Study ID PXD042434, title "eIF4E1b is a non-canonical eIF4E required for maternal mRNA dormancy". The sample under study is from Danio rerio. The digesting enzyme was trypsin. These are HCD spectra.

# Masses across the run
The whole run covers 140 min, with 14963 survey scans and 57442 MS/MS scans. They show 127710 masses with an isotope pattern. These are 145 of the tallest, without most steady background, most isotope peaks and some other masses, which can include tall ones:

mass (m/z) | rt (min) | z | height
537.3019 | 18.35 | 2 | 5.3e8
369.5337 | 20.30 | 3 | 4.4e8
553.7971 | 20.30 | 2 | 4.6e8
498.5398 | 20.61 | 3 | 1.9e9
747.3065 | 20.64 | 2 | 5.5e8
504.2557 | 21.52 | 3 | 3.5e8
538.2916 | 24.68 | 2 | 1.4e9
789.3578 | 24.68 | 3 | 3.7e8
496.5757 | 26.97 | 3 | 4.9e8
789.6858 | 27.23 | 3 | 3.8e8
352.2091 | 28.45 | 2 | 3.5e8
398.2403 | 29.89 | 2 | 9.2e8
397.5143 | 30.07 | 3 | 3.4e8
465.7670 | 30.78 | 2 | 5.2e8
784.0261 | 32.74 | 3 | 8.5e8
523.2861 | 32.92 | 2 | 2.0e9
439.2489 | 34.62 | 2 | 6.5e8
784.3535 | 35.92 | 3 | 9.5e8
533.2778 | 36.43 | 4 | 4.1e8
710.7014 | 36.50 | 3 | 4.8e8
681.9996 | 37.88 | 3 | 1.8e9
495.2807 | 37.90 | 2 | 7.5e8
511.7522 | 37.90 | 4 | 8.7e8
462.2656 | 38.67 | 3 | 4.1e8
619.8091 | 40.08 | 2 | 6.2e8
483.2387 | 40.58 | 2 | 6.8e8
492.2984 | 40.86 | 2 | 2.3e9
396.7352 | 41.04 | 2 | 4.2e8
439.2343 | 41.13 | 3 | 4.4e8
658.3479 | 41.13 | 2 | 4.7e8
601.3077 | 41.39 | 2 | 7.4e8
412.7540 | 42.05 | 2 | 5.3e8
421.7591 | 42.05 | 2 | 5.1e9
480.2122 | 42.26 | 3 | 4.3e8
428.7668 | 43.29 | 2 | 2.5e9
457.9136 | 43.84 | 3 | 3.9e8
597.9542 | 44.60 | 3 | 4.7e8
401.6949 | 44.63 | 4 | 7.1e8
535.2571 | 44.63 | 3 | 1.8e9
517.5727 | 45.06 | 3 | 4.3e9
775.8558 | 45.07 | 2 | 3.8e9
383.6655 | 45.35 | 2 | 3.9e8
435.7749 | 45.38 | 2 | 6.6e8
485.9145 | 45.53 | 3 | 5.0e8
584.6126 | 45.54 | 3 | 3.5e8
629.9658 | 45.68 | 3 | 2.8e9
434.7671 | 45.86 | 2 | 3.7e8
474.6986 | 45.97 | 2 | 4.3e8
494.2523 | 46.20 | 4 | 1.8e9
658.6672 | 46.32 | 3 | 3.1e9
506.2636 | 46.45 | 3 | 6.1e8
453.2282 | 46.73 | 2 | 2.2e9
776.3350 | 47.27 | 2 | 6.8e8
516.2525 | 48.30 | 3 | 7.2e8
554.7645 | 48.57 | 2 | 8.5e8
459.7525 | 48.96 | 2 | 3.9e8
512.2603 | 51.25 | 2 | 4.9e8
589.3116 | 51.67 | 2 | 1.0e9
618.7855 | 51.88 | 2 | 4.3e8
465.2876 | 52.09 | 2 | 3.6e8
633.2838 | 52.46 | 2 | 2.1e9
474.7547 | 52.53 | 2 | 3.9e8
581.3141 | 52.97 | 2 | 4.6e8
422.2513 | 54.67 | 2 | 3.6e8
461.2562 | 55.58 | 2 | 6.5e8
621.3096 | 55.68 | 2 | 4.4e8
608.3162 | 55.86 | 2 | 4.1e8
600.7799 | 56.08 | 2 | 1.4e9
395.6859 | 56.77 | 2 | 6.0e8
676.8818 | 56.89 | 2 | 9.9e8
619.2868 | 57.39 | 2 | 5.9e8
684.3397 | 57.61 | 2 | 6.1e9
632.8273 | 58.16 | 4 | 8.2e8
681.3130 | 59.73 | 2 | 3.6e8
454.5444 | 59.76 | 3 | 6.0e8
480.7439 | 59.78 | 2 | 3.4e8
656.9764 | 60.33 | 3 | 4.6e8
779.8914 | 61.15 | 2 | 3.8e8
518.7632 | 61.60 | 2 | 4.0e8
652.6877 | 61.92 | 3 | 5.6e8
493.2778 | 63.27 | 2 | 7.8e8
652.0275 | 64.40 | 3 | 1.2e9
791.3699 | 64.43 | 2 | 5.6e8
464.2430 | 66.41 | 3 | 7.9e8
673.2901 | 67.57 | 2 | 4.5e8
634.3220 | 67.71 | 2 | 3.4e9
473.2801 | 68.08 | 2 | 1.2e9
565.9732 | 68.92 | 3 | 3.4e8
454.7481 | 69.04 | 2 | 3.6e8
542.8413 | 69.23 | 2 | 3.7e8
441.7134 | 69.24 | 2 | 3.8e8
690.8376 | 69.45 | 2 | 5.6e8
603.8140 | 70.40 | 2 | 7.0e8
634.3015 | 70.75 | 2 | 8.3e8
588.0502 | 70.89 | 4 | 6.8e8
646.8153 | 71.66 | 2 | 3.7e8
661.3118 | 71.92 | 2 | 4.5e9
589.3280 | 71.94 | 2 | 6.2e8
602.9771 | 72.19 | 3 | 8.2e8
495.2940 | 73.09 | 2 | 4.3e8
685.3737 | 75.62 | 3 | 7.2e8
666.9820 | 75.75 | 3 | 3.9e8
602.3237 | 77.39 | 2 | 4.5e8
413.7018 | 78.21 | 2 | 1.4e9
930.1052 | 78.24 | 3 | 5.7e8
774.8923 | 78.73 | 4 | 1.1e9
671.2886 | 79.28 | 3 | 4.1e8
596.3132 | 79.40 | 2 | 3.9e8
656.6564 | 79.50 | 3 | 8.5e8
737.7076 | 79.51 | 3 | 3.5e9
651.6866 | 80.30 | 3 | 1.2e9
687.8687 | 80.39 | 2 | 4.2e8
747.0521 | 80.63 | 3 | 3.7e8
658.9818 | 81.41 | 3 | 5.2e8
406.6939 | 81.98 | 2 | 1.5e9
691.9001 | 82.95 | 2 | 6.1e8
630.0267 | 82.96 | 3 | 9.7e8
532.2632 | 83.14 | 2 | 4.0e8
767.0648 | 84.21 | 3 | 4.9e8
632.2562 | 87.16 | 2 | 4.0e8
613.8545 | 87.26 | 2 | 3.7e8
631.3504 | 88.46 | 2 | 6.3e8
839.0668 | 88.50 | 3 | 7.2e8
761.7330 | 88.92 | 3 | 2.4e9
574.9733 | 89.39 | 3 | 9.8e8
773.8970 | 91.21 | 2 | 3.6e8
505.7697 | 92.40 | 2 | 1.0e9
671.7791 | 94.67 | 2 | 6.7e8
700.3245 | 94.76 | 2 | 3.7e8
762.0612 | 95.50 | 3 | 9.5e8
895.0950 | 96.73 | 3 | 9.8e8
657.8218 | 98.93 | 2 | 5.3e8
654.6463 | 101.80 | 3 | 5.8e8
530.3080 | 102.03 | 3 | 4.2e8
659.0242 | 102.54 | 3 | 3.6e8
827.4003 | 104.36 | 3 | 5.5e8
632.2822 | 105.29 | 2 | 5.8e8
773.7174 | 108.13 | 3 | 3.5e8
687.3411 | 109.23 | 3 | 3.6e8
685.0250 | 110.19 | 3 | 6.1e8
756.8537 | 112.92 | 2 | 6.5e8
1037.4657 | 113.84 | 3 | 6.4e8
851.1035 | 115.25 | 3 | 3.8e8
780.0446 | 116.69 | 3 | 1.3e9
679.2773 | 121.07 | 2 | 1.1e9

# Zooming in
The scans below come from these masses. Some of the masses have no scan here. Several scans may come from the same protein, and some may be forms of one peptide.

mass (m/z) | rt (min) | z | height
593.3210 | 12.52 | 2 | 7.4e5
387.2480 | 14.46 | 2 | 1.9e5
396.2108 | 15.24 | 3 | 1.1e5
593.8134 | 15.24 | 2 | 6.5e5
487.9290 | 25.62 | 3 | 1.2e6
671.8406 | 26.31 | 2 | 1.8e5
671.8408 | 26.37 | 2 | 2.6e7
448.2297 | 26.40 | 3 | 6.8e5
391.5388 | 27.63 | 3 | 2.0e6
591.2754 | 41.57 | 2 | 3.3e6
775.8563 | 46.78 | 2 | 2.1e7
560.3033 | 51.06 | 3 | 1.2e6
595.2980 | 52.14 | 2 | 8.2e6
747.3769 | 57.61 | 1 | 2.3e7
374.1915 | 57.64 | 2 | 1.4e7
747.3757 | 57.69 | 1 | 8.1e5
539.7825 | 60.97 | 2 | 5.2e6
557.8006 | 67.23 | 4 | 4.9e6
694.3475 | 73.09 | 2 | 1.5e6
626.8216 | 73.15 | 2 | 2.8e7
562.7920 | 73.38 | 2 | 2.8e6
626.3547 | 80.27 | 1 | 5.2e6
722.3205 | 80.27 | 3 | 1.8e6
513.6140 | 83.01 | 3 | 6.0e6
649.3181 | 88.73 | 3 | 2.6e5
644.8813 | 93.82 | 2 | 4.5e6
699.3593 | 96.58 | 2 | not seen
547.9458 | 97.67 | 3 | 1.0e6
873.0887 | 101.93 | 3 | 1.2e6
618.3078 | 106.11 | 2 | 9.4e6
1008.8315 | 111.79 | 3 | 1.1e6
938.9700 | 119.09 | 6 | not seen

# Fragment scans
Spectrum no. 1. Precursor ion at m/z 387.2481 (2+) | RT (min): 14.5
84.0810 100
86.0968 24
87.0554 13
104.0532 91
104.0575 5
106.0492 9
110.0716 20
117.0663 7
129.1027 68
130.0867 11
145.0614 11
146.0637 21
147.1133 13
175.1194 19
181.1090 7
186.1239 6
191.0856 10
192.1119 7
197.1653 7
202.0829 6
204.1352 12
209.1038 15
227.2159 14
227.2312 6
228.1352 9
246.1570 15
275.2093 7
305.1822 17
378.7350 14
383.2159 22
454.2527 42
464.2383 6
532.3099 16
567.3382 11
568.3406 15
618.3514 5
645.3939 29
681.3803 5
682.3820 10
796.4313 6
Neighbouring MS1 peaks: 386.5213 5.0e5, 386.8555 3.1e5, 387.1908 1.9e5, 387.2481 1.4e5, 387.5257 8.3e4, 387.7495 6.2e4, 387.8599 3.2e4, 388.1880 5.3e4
Match: KLNITGK
P(correct): 90%
Protein: Ras-related protein Rab-21 isoform X1 (rab21, A0AC58J8H6)
Assignments: 84.0810 immonium K-NH3 | 129.1027 y1-H2O | 645.3939 y6 | 86.0968 immonium L/I | 305.1822 y3 | 532.3099 y5 | 378.7350 precursor-NH3++ | 87.0554 immonium N | 147.1133 y1 | 204.1352 y2 | 130.0867 y1-NH3 | 186.1239 y2-H2O
Probably mixed in: MSGSNNLAHAR, charge 3, m/z 386.52; its peaks: 175.1194 y1 | 246.1570 y2 | 383.2159 y3 | 454.2527 y4 | 567.3382 y5 | 681.3803 y6

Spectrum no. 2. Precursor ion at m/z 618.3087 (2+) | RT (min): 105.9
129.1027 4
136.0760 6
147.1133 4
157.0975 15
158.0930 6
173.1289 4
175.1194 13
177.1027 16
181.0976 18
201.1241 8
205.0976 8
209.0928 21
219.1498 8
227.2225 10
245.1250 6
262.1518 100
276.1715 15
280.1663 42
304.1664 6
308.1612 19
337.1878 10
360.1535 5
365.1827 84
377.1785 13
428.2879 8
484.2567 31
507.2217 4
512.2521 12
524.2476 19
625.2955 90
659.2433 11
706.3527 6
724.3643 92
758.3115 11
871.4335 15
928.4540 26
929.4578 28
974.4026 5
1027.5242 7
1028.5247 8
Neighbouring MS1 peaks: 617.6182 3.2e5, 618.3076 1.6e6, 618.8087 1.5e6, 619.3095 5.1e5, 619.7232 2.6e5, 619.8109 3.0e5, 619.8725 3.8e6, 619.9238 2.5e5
Match: (-17.03)-QPVGFVTFDSR
P(correct): 99%
Protein: RNA-binding protein, mRNA-processing factor 2a (rbpms2a, Q6DH13)
Assignments: 262.1518 y2 | 724.3643 y6 | 625.2955 y5 | 365.1827 b4 | 280.1663 a3 | 484.2567 a5 | 929.4578 y8 M+1 | 928.4540 y8 | 209.0928 b2 | 308.1612 b3 | 524.2476 y4 | 181.0976 a2 | 177.1027 internal GF-CO | 871.4335 y7 | 157.0975 internal VG | 175.1194 y1 | 377.1785 y3 | 512.2521 b5 | 337.1878 a4 | 205.0976 internal GF | 201.1241 internal VT | 1028.5247 y9 M+1 | 1027.5242 y9 | 706.3527 y6-H2O | 304.1664 internal VGF | 245.1250 y2-NH3 | 158.0930 y1-NH3 | 360.1535 y3-NH3 | 173.1289 internal VT-CO | 129.1027 internal VG-CO | 507.2217 y4-NH3

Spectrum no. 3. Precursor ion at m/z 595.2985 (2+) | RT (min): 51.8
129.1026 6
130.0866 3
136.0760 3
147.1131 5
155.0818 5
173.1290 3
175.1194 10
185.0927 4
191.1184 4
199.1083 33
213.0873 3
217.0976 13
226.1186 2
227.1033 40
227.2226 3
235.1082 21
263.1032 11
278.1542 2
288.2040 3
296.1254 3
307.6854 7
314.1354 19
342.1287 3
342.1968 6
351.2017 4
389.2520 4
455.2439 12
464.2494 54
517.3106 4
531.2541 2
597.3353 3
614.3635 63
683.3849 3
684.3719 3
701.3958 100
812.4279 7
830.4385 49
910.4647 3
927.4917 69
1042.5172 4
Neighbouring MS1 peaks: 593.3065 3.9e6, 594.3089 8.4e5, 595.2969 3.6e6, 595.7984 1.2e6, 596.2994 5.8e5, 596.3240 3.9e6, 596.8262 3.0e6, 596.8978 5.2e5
Match: FDPESPQTLR
P(correct): 99%
Protein: RNA-binding protein, mRNA-processing factor 2a (rbpms2a, Q6DH13)
Assignments: 701.3958 y6 | 927.4917 y8 | 614.3635 y5 | 464.2494 y8++ | 830.4385 y7 | 227.1033 internal PE | 199.1083 internal PE-CO | 235.1082 a2 | 314.1354 internal PES | 455.2439 y8-H2O++ | 263.1032 b2 | 175.1194 y1 | 307.6854 y5++ | 812.4279 y7-H2O | 342.1968 y6-H2O++ | 389.2520 y3 | 1042.5172 y9 | 517.3106 y4 | 351.2017 y6++ | 185.0927 internal SP | 683.3849 y6-H2O | 296.1254 internal PES-H2O | 213.0873 internal DP | 342.1287 internal DPE | 684.3719 y6-NH3 | 597.3353 y5-NH3 | 910.4647 y8-NH3 | 288.2040 y2 | 226.1186 internal PQ

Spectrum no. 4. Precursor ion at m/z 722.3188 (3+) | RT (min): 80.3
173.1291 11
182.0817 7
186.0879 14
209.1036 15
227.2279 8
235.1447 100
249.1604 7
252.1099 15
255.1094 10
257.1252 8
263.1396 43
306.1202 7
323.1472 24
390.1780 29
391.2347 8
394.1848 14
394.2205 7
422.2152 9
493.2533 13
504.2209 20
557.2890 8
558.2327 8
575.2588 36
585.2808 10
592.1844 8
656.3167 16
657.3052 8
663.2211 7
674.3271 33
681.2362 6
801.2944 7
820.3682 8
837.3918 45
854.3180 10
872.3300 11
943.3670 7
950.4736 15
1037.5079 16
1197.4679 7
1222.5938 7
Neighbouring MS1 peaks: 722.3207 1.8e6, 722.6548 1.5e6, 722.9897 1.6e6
Match: YVSSGTC[+45.9877]GAAGQSLYVANHAY
P(correct): 90%
Protein: Fructose-bisphosphate aldolase C-B (aldocb, Q8JH70)
Assignments: 235.1447 a2 | 837.3918 y7 | 263.1396 b2 | 575.2588 y5 | 674.3271 y6 | 390.1780 y3 | 323.1472 internal ANH | 504.2209 y4 | 1037.5079 y9 | 252.1099 internal NH | 950.4736 y8 | 209.1036 internal HA | 394.1848 internal ANHA | 186.0879 internal GQ | 872.3300 b9 | 854.3180 b9-H2O | 422.2152 internal VANH | 820.3682 y7-NH3 | 257.1252 internal AGQ | 558.2327 y5-NH3 | 657.3052 y6-NH3 | 1222.5938 y11 | 801.2944 b8 | 182.0817 y1 | 1197.4679 b13-H2O | 943.3670 b10

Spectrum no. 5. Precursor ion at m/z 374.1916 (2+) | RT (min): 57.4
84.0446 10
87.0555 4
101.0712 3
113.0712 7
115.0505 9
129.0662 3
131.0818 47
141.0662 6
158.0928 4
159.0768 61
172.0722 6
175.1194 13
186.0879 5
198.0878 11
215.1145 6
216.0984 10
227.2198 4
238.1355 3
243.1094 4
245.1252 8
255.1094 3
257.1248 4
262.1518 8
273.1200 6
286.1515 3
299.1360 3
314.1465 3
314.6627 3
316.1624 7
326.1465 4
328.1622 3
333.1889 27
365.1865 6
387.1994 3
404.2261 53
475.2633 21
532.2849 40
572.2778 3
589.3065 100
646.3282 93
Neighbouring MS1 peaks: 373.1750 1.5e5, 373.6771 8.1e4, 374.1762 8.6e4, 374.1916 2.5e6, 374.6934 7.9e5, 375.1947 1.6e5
Match: TGGGGKDR
P(correct): 99%
Protein: Mediator of RNA polymerase II transcription subunit 13 (med13a, E7FCQ8)
Assignments: 589.3065 y6 | 646.3282 y7 | 159.0768 b2 | 131.0818 a2 | 532.2849 y5 | 475.2633 y4 | 175.1194 y1 | 198.0878 b3-H2O | 216.0984 b3 | 115.0505 internal GG | 245.1252 a4 | 141.0662 b2-H2O | 365.1865 precursor-H2O++ | 273.1200 b4 | 172.0722 internal GGG | 158.0928 y1-NH3 | 87.0555 internal GG-CO | 255.1094 b4-H2O | 286.1515 y6-H2O++ | 238.1355 y4++ | 572.2778 y6-NH3 | 314.6627 y7-H2O++

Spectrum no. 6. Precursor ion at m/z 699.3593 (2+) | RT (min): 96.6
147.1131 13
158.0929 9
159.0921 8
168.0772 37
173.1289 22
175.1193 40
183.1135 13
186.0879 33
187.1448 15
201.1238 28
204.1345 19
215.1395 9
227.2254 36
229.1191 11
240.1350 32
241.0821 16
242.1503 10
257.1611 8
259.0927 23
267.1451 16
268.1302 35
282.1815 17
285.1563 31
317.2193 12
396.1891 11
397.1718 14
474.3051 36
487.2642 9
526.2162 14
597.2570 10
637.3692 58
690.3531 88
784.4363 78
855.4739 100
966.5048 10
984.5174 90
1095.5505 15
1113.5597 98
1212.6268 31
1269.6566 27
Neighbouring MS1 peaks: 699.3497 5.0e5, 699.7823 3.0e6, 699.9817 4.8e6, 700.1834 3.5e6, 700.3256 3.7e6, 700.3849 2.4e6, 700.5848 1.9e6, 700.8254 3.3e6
Match: QGVEEAFYSLVR
P(correct): 99%
Protein: GTPase KRas isoform X1 (zgc:55558, A0AC58IHA8)
Assignments: 855.4739 y7 | 1113.5597 y9 | 984.5174 y8 | 690.3531 precursor-H2O++ | 784.4363 y6 | 637.3692 y5 | 175.1193 y1 | 168.0772 b2-H2O | 474.3051 y4 | 268.1302 b3-NH3 | 186.0879 b2 | 285.1563 b3 | 1212.6268 y10 | 201.1238 internal SL | 1269.6566 y11 | 259.0927 internal EE | 173.1289 internal SL-CO | 267.1451 b3-H2O | 241.0821 internal EE-H2O | 1095.5505 y9-H2O | 526.2162 b5-NH3 | 397.1718 b4-NH3 | 183.1135 internal SL-H2O | 396.1891 b4-H2O | 229.1191 internal VE | 597.2570 b6-NH3 | 966.5048 y8-H2O | 158.0929 a2 | 257.1611 a3

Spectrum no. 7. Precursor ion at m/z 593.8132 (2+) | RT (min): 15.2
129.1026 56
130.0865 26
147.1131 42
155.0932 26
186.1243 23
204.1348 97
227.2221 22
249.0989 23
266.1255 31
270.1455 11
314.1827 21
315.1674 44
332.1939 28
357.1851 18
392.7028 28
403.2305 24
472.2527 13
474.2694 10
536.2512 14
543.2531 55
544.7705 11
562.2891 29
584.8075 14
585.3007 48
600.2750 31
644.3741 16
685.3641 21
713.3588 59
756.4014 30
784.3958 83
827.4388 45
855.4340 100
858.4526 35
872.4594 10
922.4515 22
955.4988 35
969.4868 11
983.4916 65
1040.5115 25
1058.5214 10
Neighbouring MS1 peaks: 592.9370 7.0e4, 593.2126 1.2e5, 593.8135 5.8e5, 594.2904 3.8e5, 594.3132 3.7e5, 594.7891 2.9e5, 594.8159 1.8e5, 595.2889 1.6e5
Match: RAEAN(+0.98)GLAAQGK
P(correct): 98%
Protein: Fructose-bisphosphate aldolase C-B (aldocb, Q8JH70)
Assignments: 855.4340 b9 | 204.1348 y2 | 784.3958 b8 | 983.4916 b10 | 713.3588 b7 | 129.1026 y1-H2O | 543.2531 b5 | 585.3007 precursor-NH3++ | 827.4388 a9 | 315.1674 y3-NH3 | 147.1131 y1 | 955.4988 a10 | 600.2750 b6 | 756.4014 a8 | 332.1939 y3 | 392.7028 b8++ | 130.0865 y1-NH3 | 1040.5115 b11 | 403.2305 y4 | 186.1243 y2-H2O | 314.1827 y3-H2O | 685.3641 a7 | 357.1851 b3 | 644.3741 y7 | 584.8075 precursor-H2O++ | 474.2694 y5

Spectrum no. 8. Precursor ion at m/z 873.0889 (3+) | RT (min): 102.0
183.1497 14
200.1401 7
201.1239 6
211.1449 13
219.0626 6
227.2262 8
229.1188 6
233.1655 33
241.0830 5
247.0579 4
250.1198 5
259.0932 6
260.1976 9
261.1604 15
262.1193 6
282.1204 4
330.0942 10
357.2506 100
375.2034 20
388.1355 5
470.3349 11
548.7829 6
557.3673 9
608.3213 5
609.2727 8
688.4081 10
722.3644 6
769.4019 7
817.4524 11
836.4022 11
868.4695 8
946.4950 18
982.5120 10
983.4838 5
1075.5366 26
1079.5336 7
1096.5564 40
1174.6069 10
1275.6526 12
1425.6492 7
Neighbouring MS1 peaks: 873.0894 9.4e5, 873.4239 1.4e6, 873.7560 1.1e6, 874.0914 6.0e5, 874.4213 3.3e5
Match: LFNISGHVNNPC[+45.9877]TVEEEMSIPLK
P(correct): 90%
Protein: NADH dehydrogenase [ubiquinone] flavoprotein 1, mitochondrial (ndufv1, Q6AZA2)
Assignments: 357.2506 y3 | 1096.5564 b10 | 233.1655 a2 | 1075.5366 y9 | 375.2034 b3 | 946.4950 y8 | 261.1604 b2 | 183.1497 internal IP-CO | 211.1449 internal IP | 1275.6526 y11 | 470.3349 y4 | 817.4524 y7 | 688.4081 y6 | 1174.6069 y10 | 982.5120 b9 | 557.3673 y5 | 260.1976 y2 | 868.4695 b8 | 1425.6492 b13-H2O | 769.4019 b7 | 1079.5336 b10-NH3 | 548.7829 b10++ | 259.0932 internal EE | 219.0626 internal PC[+45.9877]-CO | 262.1193 internal FN | 201.1239 internal IS | 229.1188 internal VE | 241.0830 internal EE-H2O | 388.1355 internal EEE | 247.0579 internal PC[+45.9877] | 282.1204 internal SGH

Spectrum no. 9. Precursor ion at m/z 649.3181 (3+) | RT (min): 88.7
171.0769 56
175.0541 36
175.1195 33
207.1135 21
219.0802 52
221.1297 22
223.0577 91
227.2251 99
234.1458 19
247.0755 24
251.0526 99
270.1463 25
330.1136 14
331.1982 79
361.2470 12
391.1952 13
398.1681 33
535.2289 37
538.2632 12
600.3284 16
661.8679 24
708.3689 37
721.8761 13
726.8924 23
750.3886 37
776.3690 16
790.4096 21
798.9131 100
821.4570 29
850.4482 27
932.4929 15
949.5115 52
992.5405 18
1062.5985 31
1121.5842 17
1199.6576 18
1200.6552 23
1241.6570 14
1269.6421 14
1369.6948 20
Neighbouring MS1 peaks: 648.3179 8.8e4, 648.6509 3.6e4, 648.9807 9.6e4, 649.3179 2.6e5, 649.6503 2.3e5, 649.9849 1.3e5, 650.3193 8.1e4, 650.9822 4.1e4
Match: TC[+45.9877]VPGAGDHIQLGLFTDR
P(correct): 90%
Protein: Gem (nuclear organelle)-associated protein 5 (gemin5, E9QH84)
Assignments: 798.9131 y15++ | 251.0526 b2 | 223.0577 a2 | 949.5115 y8 | 535.2289 internal PGAGDH | 750.3886 y14++ | 708.3689 y6 | 175.1195 y1 | 398.1681 internal PGAGD | 1062.5985 y9 | 821.4570 y7 | 1200.6552 y10 M+1 | 1199.6576 y10 | 600.3284 y10++ | 932.4929 y8-NH3 | 391.1952 y3 | 721.8761 y13++ | 538.2632 y4

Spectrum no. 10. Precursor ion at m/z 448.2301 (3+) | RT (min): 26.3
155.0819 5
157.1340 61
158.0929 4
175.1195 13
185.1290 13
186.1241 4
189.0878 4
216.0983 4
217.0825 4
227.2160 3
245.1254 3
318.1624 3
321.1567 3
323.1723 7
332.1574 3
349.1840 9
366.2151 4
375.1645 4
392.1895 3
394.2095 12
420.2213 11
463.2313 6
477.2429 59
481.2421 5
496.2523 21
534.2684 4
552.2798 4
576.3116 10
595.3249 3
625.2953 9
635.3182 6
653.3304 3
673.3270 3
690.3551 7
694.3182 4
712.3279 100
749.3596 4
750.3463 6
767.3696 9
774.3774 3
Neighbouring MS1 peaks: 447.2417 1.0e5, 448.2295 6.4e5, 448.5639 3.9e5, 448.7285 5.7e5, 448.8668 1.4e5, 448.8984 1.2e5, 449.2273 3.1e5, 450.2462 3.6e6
Match: PGPAASATNVGASSR
P(correct): 99%
Protein: Protein transport protein Sec61 subunit beta (sec61b, Q6DGH3)
Assignments: 477.2429 y5 | 175.1195 y1 | 394.2095 b5 | 420.2213 y4 | 576.3116 y6 | 767.3696 b9 | 349.1840 y3 | 323.1723 b4 | 690.3551 y7 | 463.2313 b6-H2O | 635.3182 b8-H2O | 750.3463 b9-NH3 | 481.2421 b6 | 155.0819 b2 | 534.2684 b7-H2O | 216.0983 internal TN | 552.2798 b7 | 749.3596 b9-H2O | 366.2151 a5 | 158.0929 y1-NH3 | 673.3270 y7-NH3 | 245.1254 y2-NH3 | 774.3774 y8-NH3 | 653.3304 b8 | 332.1574 y3-NH3

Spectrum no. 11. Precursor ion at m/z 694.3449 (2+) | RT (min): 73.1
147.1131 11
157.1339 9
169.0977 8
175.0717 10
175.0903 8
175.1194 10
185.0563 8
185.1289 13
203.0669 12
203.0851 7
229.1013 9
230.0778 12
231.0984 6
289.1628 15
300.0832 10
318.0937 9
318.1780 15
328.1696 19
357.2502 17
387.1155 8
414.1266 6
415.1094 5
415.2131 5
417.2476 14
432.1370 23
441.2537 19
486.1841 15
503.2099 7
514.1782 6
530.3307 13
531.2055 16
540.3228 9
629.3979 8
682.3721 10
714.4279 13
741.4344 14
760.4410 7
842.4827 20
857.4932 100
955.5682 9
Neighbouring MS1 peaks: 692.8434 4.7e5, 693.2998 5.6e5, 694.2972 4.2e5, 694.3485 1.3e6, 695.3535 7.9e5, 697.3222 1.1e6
Match: DSDNVPMVLVGNK
P(correct): 90%
Protein: GTPase KRas isoform X1 (zgc:55558, A0AC58IHA8)
Assignments: 857.4932 y8 | 432.1370 b4 | 441.2537 internal PMVL | 328.1696 internal VPM | 531.2055 b5 | 318.1780 y3 | 417.2476 y4 | 530.3307 y5 | 203.0669 b2 | 230.0778 internal DN | 147.1131 y1 | 175.0717 a2 | 300.0832 b3-H2O | 540.3228 internal PMVLV | 229.1013 internal PM | 318.0937 b3 | 629.3979 y6 | 185.0563 b2-H2O | 503.2099 a5 | 760.4410 y7 | 514.1782 b5-NH3 | 414.1266 b4-H2O | 415.1094 b4-NH3

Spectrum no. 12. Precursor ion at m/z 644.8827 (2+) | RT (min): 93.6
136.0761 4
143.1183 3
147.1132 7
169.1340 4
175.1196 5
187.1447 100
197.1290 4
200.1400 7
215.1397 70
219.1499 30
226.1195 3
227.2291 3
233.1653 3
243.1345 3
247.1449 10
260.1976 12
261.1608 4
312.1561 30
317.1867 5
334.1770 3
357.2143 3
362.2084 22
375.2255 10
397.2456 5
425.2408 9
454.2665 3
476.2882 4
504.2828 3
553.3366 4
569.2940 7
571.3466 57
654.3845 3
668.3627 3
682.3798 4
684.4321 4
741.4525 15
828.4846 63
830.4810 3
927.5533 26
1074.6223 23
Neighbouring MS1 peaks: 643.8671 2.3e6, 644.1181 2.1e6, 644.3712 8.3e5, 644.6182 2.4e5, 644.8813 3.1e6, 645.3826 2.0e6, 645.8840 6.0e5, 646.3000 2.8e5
Match: TLFVSGLPVDIK
P(correct): 99%
Protein: RNA-binding protein, mRNA-processing factor 2a (rbpms2a, Q6DH13)
Assignments: 187.1447 a2 | 215.1397 b2 | 828.4846 y8 | 571.3466 y5 | 219.1499 internal FV-CO | 312.1561 internal PVD | 927.5533 y9 | 1074.6223 y10 | 362.2084 b3 | 741.4525 y7 | 260.1976 y2 | 375.2255 y3 | 247.1449 internal FV | 425.2408 internal LPVD | 147.1132 y1 | 197.1290 b2-H2O | 684.4321 y6 | 261.1608 internal LF | 553.3366 y5-H2O | 334.1770 internal FVS | 233.1653 internal LF-CO | 357.2143 y3-H2O

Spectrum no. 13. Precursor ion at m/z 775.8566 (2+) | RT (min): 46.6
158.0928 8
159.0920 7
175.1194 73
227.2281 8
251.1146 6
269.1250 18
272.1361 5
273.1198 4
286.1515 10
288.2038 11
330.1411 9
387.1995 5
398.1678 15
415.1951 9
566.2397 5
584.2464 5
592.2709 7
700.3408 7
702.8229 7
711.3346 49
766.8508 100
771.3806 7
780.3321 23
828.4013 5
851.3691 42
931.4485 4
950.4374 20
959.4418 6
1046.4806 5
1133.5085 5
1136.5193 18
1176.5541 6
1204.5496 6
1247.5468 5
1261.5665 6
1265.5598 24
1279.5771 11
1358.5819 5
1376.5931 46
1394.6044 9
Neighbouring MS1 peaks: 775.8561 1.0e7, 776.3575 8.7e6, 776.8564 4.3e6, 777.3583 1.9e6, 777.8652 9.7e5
Match: no confident match

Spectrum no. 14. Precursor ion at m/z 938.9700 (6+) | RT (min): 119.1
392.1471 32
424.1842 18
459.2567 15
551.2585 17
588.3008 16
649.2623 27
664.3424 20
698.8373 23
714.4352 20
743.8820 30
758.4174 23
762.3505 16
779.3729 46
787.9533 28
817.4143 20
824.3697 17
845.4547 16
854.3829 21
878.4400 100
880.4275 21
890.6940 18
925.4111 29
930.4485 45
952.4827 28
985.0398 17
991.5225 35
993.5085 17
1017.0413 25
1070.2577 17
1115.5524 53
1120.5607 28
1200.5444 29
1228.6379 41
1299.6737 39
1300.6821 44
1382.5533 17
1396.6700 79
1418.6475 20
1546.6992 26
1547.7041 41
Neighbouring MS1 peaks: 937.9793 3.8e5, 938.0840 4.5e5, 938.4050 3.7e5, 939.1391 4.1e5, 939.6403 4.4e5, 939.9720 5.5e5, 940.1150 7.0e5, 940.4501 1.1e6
Match: none found

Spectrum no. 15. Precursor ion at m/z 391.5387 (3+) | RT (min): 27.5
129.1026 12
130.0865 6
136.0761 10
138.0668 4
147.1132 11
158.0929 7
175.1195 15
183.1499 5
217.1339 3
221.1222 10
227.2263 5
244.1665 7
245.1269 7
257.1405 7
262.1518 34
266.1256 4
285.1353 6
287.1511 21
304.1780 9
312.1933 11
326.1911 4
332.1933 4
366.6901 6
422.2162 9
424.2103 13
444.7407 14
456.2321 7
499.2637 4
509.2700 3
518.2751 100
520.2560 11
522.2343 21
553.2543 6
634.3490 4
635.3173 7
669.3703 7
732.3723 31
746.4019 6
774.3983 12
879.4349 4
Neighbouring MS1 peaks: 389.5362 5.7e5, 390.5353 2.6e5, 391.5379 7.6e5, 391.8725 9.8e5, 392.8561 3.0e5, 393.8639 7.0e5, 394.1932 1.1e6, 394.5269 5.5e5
Match: HFRPLMESR
P(correct): 99%
Protein: NADH dehydrogenase [ubiquinone] flavoprotein 1, mitochondrial (ndufv1, Q6AZA2)
Assignments: 518.2751 y8++ | 262.1518 y2 | 732.3723 y6 | 522.2343 y4 | 175.1195 y1 | 444.7407 y7++ | 424.2103 b3-NH3 | 221.1222 b3++ | 304.1780 internal FR | 245.1269 y2-NH3 | 257.1405 a2 | 456.2321 b7++ | 635.3173 y5 | 158.0929 y1-NH3 | 366.6901 y6++ | 285.1353 b2 | 326.1911 b5++ | 634.3490 b5-NH3 | 509.2700 y8-H2O++

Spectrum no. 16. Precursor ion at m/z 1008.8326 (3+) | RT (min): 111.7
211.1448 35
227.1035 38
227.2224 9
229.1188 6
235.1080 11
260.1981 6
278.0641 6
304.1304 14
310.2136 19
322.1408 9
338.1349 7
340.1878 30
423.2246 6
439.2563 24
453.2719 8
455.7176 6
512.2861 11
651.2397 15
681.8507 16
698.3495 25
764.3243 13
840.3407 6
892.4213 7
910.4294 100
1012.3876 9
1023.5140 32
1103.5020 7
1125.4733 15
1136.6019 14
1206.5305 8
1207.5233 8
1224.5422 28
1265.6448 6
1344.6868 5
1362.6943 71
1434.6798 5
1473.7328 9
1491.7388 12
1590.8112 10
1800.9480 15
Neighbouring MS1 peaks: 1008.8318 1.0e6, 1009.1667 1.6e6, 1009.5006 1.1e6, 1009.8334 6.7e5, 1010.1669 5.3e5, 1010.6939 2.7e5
Match: YASIC[+45.9877]QQN[+0.9840]GIVPIVEPEILPDGEHDLK
P(correct): 85%
Protein: Fructose-bisphosphate aldolase C-B (aldocb, Q8JH70)
Assignments: 910.4294 y8 | 1362.6943 y12 | 227.1035 internal EP | 211.1448 internal PI | 1023.5140 y9 | 340.1878 internal PEI | 1224.5422 b11 | 698.3495 y6 | 439.2563 internal PIVE | 310.2136 internal IVP | 681.8507 y12++ | 1800.9480 y16 | 1125.4733 b10 | 651.2397 internal PDGEHD | 1136.6019 y10 | 304.1304 b3-H2O | 1491.7388 y13 | 512.2861 y4 | 235.1080 b2 | 1590.8112 y14 | 322.1408 b3 | 1012.3876 b9 | 1473.7328 y13-H2O | 453.2719 internal PEIL | 1207.5233 b11-NH3 | 1206.5305 b11-H2O | 892.4213 y8-H2O | 840.3407 b7 | 1265.6448 y11 | 260.1981 y2 | 278.0641 internal C[+45.9877]Q | 455.7176 y8++ | 229.1188 internal VE | 1344.6868 y12-H2O | 1434.6798 b13

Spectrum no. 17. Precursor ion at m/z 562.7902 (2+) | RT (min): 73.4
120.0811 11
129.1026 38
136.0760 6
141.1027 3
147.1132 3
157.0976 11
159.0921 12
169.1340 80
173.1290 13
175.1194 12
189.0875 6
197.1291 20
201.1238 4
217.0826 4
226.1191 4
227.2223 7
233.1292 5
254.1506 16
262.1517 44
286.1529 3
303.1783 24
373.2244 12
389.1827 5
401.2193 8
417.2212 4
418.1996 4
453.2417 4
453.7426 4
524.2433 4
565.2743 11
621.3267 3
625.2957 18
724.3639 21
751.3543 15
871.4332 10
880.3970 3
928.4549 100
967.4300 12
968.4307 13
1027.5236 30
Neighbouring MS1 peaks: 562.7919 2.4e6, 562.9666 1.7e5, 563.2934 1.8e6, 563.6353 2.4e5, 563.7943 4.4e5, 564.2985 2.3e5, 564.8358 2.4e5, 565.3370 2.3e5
Against scan 2, this peptide measures about 111.04 Da lighter. Shared peaks include that scan's y1, y2, y4, y5, y6, y7, y8 and y9. Shifted by that mass: scan 2's b3 to 197.1291 (b2 here), b4 to 254.1506 (b3 here), b5 to 401.2193 (b4 here).
Match: PVGFVTFDSR
P(correct): 99%
Protein: RNA-binding protein, mRNA-processing factor 2a (rbpms2a, Q6DH13)
Assignments: 928.4549 y8 | 169.1340 a2 | 262.1517 y2 | 129.1026 internal VG-CO | 1027.5236 y9 | 724.3639 y6 | 197.1291 b2 | 625.2957 y5 | 254.1506 b3 | 173.1290 internal VT-CO | 175.1194 y1 | 373.2244 a4 | 157.0976 internal VG | 120.0811 immonium F | 871.4332 y7 | 401.2193 b4 | 201.1238 internal VT | 524.2433 y4

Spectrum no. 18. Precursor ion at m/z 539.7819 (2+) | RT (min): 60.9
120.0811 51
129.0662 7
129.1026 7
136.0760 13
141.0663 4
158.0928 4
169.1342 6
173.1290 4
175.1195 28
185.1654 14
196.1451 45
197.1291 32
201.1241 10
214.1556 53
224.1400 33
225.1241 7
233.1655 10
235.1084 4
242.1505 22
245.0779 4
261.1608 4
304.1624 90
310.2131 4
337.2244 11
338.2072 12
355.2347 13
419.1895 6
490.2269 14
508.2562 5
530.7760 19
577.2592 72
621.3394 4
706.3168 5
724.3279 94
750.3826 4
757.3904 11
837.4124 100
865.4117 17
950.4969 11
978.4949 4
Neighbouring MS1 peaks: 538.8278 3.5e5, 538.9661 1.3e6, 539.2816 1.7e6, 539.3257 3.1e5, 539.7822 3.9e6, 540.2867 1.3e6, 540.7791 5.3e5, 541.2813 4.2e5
Match: QLLFSADER
P(correct): 99%
Protein: Fructose-bisphosphate aldolase C-B (aldocb, Q8JH70)
Assignments: 837.4124 y7 | 724.3279 y6 | 304.1624 y2 | 577.2592 y5 | 214.1556 a2 | 120.0811 immonium F | 224.1400 b2-H2O | 175.1195 y1 | 242.1505 b2 | 530.7760 precursor-H2O++ | 490.2269 y4 | 355.2347 b3 | 338.2072 b3-NH3 | 337.2244 b3-H2O | 950.4969 y8 | 757.3904 b7-H2O | 233.1655 internal LF-CO | 225.1241 b2-NH3 | 419.1895 y3 | 706.3168 y6-H2O | 245.0779 internal DE | 158.0928 y1-NH3 | 235.1084 internal FS | 261.1608 internal LF

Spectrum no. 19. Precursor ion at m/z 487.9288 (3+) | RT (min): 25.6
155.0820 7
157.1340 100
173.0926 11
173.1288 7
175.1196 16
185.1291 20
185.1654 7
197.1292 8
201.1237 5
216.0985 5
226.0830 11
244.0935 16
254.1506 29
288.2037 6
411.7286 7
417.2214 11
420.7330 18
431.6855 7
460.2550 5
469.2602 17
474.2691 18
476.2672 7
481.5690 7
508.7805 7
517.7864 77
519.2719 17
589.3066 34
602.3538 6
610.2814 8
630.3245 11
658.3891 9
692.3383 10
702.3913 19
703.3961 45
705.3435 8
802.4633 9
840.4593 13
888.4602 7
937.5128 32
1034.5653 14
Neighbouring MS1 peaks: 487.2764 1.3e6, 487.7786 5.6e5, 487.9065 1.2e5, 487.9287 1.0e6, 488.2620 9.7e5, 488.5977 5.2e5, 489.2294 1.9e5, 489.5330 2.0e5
Match: AIENPPHTTTGPVK
P(correct): 90%
Protein: Gem (nuclear organelle)-associated protein 5 (gemin5, E9QH84)
Assignments: 157.1340 a2 | 517.7864 y10++ | 703.3961 y7 | 937.5128 y9 | 254.1506 internal GPV | 185.1291 b2 | 420.7330 y8++ | 469.2602 y9++ | 244.0935 internal EN | 1034.5653 y10 | 840.4593 y8 | 630.3245 y12-H2O++ | 226.0830 internal EN-H2O | 197.1292 internal PV | 155.0820 internal GP | 411.7286 y8-H2O++ | 508.7805 y10-H2O++ | 602.3538 y6 | 460.2550 y9-H2O++ | 216.0985 internal EN-CO

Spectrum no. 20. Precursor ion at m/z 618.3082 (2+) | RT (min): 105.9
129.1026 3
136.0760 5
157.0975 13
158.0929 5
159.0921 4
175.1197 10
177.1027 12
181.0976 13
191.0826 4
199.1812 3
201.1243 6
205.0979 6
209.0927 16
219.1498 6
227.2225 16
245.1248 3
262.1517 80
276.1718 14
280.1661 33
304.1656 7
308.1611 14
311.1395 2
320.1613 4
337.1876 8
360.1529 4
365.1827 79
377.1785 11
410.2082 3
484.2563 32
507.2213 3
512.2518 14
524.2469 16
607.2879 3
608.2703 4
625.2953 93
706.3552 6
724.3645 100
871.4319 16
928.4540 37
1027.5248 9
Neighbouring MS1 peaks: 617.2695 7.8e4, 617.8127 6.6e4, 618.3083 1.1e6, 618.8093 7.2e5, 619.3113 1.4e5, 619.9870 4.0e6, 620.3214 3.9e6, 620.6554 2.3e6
The same precursor as scan 2 and at about the same time. The peaks in common include that scan's y2, y3, y4, y5, y6, y7, y8 and y9.
Match: (-17.03)-QPVGFVTFDSR
P(correct): 99%
Protein: RNA-binding protein, mRNA-processing factor 2a (rbpms2a, Q6DH13)
Assignments: 724.3645 y6 | 625.2953 y5 | 262.1517 y2 | 365.1827 b4 | 928.4540 y8 | 280.1661 a3 | 484.2563 a5 | 209.0927 b2 | 871.4319 y7 | 524.2469 y4 | 308.1611 b3 | 512.2518 b5 | 181.0976 a2 | 157.0975 internal VG | 177.1027 internal GF-CO | 377.1785 y3 | 175.1197 y1 | 1027.5248 y9 | 337.1876 a4 | 304.1656 internal VGF | 205.0979 internal GF | 201.1243 internal VT | 706.3552 y6-H2O | 158.0929 y1-NH3 | 191.0826 b2-H2O | 360.1529 y3-NH3 | 608.2703 y5-NH3 | 129.1026 internal VG-CO | 507.2213 y4-NH3 | 607.2879 y5-H2O | 245.1248 y2-NH3

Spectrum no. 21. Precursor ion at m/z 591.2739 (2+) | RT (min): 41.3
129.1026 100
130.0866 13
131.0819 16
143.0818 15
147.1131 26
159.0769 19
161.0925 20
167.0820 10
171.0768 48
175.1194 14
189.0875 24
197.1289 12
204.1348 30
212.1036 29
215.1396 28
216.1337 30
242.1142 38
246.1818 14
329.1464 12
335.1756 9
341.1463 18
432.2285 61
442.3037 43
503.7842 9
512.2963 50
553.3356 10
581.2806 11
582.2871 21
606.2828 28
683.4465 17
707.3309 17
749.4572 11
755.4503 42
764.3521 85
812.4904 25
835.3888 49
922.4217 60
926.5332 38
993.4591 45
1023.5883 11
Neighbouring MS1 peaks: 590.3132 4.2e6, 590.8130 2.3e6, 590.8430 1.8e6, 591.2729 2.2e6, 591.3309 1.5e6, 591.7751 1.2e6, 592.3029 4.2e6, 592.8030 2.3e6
Match: STASAGTGGMWR
P(correct): 99%
Protein: Protein transport protein Sec61 subunit beta (sec61b, Q6DGH3)
Assignments: 764.3521 y7 | 922.4217 y9 | 835.3888 y8 | 171.0768 b2-H2O | 993.4591 y10 | 242.1142 b3-H2O | 606.2828 y5 | 189.0875 b2 | 161.0925 a2 | 707.3309 y6 | 175.1194 y1 | 329.1464 b4-H2O

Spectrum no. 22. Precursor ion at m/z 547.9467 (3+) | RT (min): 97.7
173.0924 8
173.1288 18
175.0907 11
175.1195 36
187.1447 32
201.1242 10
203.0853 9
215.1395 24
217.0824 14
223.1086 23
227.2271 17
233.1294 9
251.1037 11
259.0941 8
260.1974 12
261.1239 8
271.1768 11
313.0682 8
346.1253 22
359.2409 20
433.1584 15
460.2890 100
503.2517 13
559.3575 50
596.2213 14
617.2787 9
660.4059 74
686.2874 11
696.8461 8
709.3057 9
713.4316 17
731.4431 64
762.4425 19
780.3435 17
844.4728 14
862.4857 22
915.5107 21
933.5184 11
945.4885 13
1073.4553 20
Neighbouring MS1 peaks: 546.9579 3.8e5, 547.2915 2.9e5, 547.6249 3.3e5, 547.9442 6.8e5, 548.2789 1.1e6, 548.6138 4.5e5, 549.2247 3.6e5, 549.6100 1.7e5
Match: YSSEEIAMATVTALR
P(correct): 99%
Protein: Fructose-bisphosphate aldolase C-B (aldocb, Q8JH70)
Assignments: 460.2890 y4 | 660.4059 y6 | 731.4431 y7 | 559.3575 y5 | 175.1195 y1 | 223.1086 a2 | 862.4857 y8 | 346.1253 internal SEE | 915.5107 y9-H2O | 359.2409 y3 | 173.1288 internal TV-CO | 713.4316 y7-H2O | 780.3435 b7 | 433.1584 internal SSEE | 844.4728 y8-H2O | 217.0824 internal SE | 596.2213 b5 | 933.5184 y9 | 175.0907 internal AM-CO | 271.1768 y2-NH3 | 251.1037 b2 | 201.1242 internal TV | 709.3057 b6 | 203.0853 internal AM | 259.0941 internal EE | 173.0924 internal AT

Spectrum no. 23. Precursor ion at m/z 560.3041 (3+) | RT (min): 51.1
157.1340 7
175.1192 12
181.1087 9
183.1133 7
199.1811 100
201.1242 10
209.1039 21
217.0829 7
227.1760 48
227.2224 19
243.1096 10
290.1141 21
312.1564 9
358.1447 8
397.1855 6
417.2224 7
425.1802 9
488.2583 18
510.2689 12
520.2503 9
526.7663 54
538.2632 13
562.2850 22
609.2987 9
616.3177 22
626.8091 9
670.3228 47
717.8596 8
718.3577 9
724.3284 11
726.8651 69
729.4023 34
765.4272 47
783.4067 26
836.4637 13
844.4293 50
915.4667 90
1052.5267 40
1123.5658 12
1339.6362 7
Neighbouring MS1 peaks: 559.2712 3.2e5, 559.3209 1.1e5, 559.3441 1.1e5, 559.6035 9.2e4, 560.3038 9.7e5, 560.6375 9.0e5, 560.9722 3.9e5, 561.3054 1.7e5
Match: ILLSEAHADLQANQR
P(correct): 99%
Protein: Gem (nuclear organelle)-associated protein 5 (gemin5, E9QH84)
Assignments: 199.1811 a2 | 915.4667 y8 | 726.8651 y13++ | 526.7663 y9++ | 844.4293 y7 | 227.1760 b2 | 670.3228 y12++ | 1052.5267 y9 | 729.4023 y6 | 783.4067 y14++ | 616.3177 y5 | 562.2850 y10++ | 209.1039 internal AH | 488.2583 y4 | 1123.5658 y10 | 175.1192 y1 | 243.1096 internal NQ | 201.1242 internal LS | 718.3577 y13-NH3++ | 181.1087 internal AH-CO | 626.8091 y11++ | 425.1802 internal SEAH | 717.8596 y13-H2O++ | 217.0829 internal SE | 183.1133 internal LS-H2O | 1339.6362 y12 | 417.2224 y3

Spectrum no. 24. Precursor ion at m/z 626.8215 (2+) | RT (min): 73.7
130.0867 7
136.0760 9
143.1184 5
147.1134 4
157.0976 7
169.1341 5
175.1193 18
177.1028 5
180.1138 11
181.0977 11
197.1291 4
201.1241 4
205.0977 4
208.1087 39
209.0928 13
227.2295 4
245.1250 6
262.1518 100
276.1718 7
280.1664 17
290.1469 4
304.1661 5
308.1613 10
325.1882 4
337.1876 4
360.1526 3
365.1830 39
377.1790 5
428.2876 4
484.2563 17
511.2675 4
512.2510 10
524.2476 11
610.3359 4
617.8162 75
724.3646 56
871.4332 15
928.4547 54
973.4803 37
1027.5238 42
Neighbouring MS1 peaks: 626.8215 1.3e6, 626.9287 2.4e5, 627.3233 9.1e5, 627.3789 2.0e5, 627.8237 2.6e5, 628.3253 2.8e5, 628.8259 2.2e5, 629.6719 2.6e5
Against scan 2, this peptide measures about 17.03 Da heavier. Shared peaks include that scan's y1, y2, y3, y4, y6, y7, y8 and y9. Shifted by that mass: that scan's b3 to 325.1882.
Match: QPVGFVTFDSR
P(correct): 99%
Protein: RNA-binding protein, mRNA-processing factor 2a (rbpms2a, Q6DH13)
Assignments: 262.1518 y2 | 617.8162 precursor-H2O++ | 724.3646 y6 | 928.4547 y8 | 1027.5238 y9 | 208.1087 b2-H2O | 365.1830 b4-NH3 | 973.4803 b9-H2O | 175.1193 y1 | 871.4332 y7 | 209.0928 b2-NH3 | 524.2476 y4 | 308.1613 b3-NH3 | 512.2510 b5-NH3 | 157.0976 internal VG | 245.1250 y2-NH3 | 377.1790 y3 | 169.1341 internal PV-CO | 304.1661 internal VGF | 177.1028 internal GF-CO | 325.1882 b3 | 201.1241 internal VT | 197.1291 internal PV | 205.0977 internal GF | 610.3359 b6-H2O | 511.2675 b5-H2O | 360.1526 y3-NH3

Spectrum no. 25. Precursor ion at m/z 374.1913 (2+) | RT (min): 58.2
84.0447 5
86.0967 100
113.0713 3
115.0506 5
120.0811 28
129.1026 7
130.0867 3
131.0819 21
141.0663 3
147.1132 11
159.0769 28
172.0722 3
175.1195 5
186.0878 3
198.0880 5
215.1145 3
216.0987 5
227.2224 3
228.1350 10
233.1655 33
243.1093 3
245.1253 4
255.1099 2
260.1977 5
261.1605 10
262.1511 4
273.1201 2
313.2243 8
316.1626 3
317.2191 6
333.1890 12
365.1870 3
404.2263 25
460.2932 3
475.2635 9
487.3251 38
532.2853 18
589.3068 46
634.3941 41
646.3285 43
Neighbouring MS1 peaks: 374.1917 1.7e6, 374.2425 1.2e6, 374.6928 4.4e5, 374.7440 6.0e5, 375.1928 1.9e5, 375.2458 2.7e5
Same precursor as scan 5. The peaks in common include scan 5's b2, b3, b4, y1, y4, y5, y6 and y7.
Match: TGGGGKDR
P(correct): 99%
Protein: Mediator of RNA polymerase II transcription subunit 13 (med13a, E7FCQ8)
Assignments: 589.3068 y6 | 646.3285 y7 | 159.0769 b2 | 131.0819 a2 | 532.2853 y5 | 475.2635 y4 | 175.1195 y1 | 216.0987 b3 | 198.0880 b3-H2O | 245.1253 a4 | 141.0663 b2-H2O | 172.0722 internal GGG | 365.1870 precursor-H2O++ | 255.1099 b4-H2O | 273.1201 b4

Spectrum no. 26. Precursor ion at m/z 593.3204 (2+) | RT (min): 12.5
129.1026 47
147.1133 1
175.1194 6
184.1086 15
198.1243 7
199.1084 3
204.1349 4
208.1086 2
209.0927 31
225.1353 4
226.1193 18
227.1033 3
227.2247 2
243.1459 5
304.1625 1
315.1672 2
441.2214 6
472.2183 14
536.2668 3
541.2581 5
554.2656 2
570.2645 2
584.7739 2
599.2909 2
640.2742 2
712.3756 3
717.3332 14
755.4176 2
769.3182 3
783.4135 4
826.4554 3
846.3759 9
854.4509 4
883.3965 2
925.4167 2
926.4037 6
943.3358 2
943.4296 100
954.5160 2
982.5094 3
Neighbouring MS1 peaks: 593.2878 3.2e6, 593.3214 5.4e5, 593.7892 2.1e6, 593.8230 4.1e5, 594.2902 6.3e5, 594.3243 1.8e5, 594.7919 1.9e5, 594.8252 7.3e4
Against scan 7, the neutral mass is about 0.99 Da lighter. Shared peaks include that scan's y1 and y2. Moved by the same mass: that scan's b6 to 599.2909, b7 to 712.3756, b8 to 783.4135, b9 to 854.4509, b10 to 982.5094.
Match: RAEANGLAAQGK
P(correct): 90%
Protein: Fructose-bisphosphate aldolase C-B (aldocb, Q8JH70)
Assignments: 129.1026 y1-H2O | 204.1349 y2 | 854.4509 b9 | 783.4135 b8 | 982.5094 b10 | 712.3756 b7 | 826.4554 a9 | 599.2909 b6 | 315.1672 y3-NH3 | 954.5160 a10 | 755.4176 a8 | 147.1133 y1

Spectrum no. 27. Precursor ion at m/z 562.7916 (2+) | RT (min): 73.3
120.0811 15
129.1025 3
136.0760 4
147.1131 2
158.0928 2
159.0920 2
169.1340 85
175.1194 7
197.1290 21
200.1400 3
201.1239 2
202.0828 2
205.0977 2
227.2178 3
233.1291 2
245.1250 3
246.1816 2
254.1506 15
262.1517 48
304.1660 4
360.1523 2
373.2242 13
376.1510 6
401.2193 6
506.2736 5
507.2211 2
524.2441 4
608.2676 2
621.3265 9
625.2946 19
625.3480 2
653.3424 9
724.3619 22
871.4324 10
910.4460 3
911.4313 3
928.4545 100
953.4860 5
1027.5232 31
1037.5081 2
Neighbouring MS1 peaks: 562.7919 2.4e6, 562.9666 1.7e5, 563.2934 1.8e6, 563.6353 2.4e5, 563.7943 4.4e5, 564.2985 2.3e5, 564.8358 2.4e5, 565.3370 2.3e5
Same precursor as scan 17 and at about the same time. The peaks in common include that scan's y1, y2, y4, y5, y6, y7, y8 and y9.
Match: PVGFVTFDSR
P(correct): 99%
Protein: RNA-binding protein, mRNA-processing factor 2a (rbpms2a, Q6DH13)
Assignments: 928.4545 y8 | 169.1340 a2 | 262.1517 y2 | 1027.5232 y9 | 724.3619 y6 | 197.1290 b2 | 625.2946 y5 | 254.1506 b3 | 120.0811 immonium F | 373.2242 a4 | 871.4324 y7 | 175.1194 y1 | 401.2193 b4 | 304.1660 internal VGF | 524.2441 y4 | 911.4313 y8-NH3 | 910.4460 y8-H2O | 245.1250 y2-NH3 | 158.0928 y1-NH3 | 205.0977 internal GF | 608.2676 y5-NH3 | 507.2211 y4-NH3 | 201.1239 internal VT | 360.1523 y3-NH3

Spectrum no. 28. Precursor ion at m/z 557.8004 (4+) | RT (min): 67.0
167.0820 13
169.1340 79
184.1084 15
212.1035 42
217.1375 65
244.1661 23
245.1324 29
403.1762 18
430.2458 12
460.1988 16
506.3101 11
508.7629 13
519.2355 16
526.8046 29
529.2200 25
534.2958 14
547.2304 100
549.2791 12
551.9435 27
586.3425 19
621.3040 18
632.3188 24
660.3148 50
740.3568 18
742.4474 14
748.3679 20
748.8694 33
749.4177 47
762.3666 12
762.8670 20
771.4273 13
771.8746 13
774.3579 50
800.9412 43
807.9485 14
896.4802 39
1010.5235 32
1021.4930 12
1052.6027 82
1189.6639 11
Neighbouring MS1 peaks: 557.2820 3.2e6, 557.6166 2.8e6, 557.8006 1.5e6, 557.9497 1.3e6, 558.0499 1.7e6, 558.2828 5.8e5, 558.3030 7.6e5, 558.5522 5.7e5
Match: LMATPNPSNLHPALGAHFIAR
P(correct): 60%
Also possible: LMGTPNPTNIHPALGAHFIAR (30%)
Another sequence also explains some of the peaks.
Protein: RNA-binding protein, mRNA-processing factor 2a (rbpms2a, Q6DH13), if the peptide is right
Assignments, taking the likeliest candidate: 1052.6027 y10 | 217.1375 a2 | 800.9412 y15++ | 526.8046 y10++ | 245.1324 b2 | 534.2958 y15+++ | 771.4273 y7 | 549.2791 internal PSNLH | 506.3101 y4 | 1189.6639 y11
Probably mixed in: RMDGSLNFYRPWK, charge 3, m/z 557.28; its peaks: 403.1762 b3 | 430.2458 y3 | 460.1988 b4 | 547.2304 b5 | 660.3148 b6 | 774.3579 b7 | 896.4802 y6 | 1010.5235 y7

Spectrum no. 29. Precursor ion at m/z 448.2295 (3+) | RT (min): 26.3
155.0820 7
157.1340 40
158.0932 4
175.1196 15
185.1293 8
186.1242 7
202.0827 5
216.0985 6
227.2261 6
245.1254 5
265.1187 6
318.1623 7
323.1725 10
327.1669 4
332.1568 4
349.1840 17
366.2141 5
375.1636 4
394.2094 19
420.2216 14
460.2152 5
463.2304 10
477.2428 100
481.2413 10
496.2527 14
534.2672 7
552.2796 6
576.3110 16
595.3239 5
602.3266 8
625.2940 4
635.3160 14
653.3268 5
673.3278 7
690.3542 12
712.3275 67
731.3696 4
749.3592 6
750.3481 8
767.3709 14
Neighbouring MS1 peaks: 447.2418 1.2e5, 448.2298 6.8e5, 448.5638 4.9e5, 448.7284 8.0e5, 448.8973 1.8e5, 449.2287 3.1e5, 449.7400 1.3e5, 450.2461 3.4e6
Same precursor as scan 10 and at about the same time. Shared peaks include scan 10's b8, b9, y1, y3, y4, y5, y6 and y7.
Match: PGPAASATNVGASSR
P(correct): 99%
Protein: Protein transport protein Sec61 subunit beta (sec61b, Q6DGH3)
Assignments: 477.2428 y5 | 394.2094 b5 | 349.1840 y3 | 576.3110 y6 | 175.1196 y1 | 420.2216 y4 | 767.3709 b9 | 635.3160 b8-H2O | 690.3542 y7 | 481.2413 b6 | 323.1725 b4 | 463.2304 b6-H2O | 750.3481 b9-NH3 | 155.0820 b2 | 673.3278 y7-NH3 | 534.2672 b7-H2O | 552.2796 b7 | 749.3592 b9-H2O | 216.0985 internal TN | 245.1254 y2-NH3 | 460.2152 y5-NH3 | 366.2141 a5 | 653.3268 b8 | 332.1568 y3-NH3 | 158.0932 y1-NH3 | 327.1669 internal PAAS

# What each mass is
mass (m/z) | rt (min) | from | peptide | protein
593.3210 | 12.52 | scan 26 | RAEANGLAAQGK | aldocb
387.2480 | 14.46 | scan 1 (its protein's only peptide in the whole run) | KLNITGK | rab21 (rests on one peptide)
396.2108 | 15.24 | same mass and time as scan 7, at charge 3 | RAEAN(+0.98)GLAAQGK | aldocb
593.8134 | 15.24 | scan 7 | RAEAN(+0.98)GLAAQGK | aldocb
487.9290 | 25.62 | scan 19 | AIENPPHTTTGPVK | gemin5
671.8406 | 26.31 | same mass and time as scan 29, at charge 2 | PGPAASATNVGASSR | sec61b
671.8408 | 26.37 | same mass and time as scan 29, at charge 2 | PGPAASATNVGASSR | sec61b
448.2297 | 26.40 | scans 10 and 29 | PGPAASATNVGASSR | sec61b
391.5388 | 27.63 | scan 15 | HFRPLMESR | ndufv1
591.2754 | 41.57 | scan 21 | STASAGTGGMWR | sec61b
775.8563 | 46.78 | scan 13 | not assigned | -
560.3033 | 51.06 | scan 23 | ILLSEAHADLQANQR | gemin5
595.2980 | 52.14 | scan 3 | FDPESPQTLR | rbpms2a
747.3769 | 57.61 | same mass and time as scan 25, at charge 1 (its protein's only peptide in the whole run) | TGGGGKDR | med13a (rests on one peptide)
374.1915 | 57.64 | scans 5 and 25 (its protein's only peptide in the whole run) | TGGGGKDR | med13a (rests on one peptide)
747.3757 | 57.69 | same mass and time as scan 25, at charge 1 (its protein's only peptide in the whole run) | TGGGGKDR | med13a (rests on one peptide)
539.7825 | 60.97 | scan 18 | QLLFSADER | aldocb
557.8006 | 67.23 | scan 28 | LMATPNPSNLHPALGAHFIAR (uncertain) | rbpms2a, if the peptide is right
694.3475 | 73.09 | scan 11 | DSDNVPMVLVGNK | GTPase KRas isoform X1 (A0AC58IHA8)
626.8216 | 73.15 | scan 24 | QPVGFVTFDSR | rbpms2a
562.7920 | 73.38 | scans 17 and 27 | PVGFVTFDSR | rbpms2a
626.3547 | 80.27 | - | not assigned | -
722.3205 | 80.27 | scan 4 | YVSSGTC[+45.9877]GAAGQSLYVANHAY | aldocb
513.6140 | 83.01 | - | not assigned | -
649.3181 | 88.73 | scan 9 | TC[+45.9877]VPGAGDHIQLGLFTDR | gemin5
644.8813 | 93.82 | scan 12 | TLFVSGLPVDIK | rbpms2a
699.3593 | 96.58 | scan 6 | QGVEEAFYSLVR | GTPase KRas isoform X1 (A0AC58IHA8)
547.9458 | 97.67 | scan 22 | YSSEEIAMATVTALR | aldocb
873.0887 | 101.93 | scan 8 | LFNISGHVNNPC[+45.9877]TVEEEMSIPLK | ndufv1
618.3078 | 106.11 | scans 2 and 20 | (-17.03)-QPVGFVTFDSR | rbpms2a
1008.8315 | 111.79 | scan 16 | YASIC[+45.9877]QQN[+0.9840]GIVPIVEPEILPDGEHDLK | aldocb
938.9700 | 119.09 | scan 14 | not assigned | -

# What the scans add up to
- Scans 2, 3, 12, 17, 20, 24 and 27: 4 peptides of RNA-binding protein, mRNA-processing factor 2a (rbpms2a, Q6DH13). These scans cover residues 21-32, 57-67 and 82-91 of its 199 residues. Scan 28 may belong here too.
- Scans 4, 7, 16, 18, 22 and 26: 5 peptides of Fructose-bisphosphate aldolase C-B (aldocb, Q8JH70). These scans cover residues 61-69, 174-200, 244-258 and 331-363 of its 363 residues.
- Scans 6 and 11: 2 peptides of GTPase KRas isoform X1 (zgc:55558, A0AC58IHA8). These scans cover residues 105-117 and 150-161 of its 187 residues.
- Scans 8 and 15: 2 peptides of NADH dehydrogenase [ubiquinone] flavoprotein 1, mitochondrial (ndufv1, Q6AZA2). These scans cover residues 306-328 and 472-480 of its 492 residues.
- Scans 9, 19 and 23: 3 peptides of Gem (nuclear organelle)-associated protein 5 (gemin5, E9QH84). These scans cover residues 863-880, 1167-1180 and 1312-1326 of its 1440 residues.
- Scans 10, 21 and 29: 2 peptides of Protein transport protein Sec61 subunit beta (sec61b, Q6DGH3). These scans cover residues 2-16 and 47-58 of its 97 residues.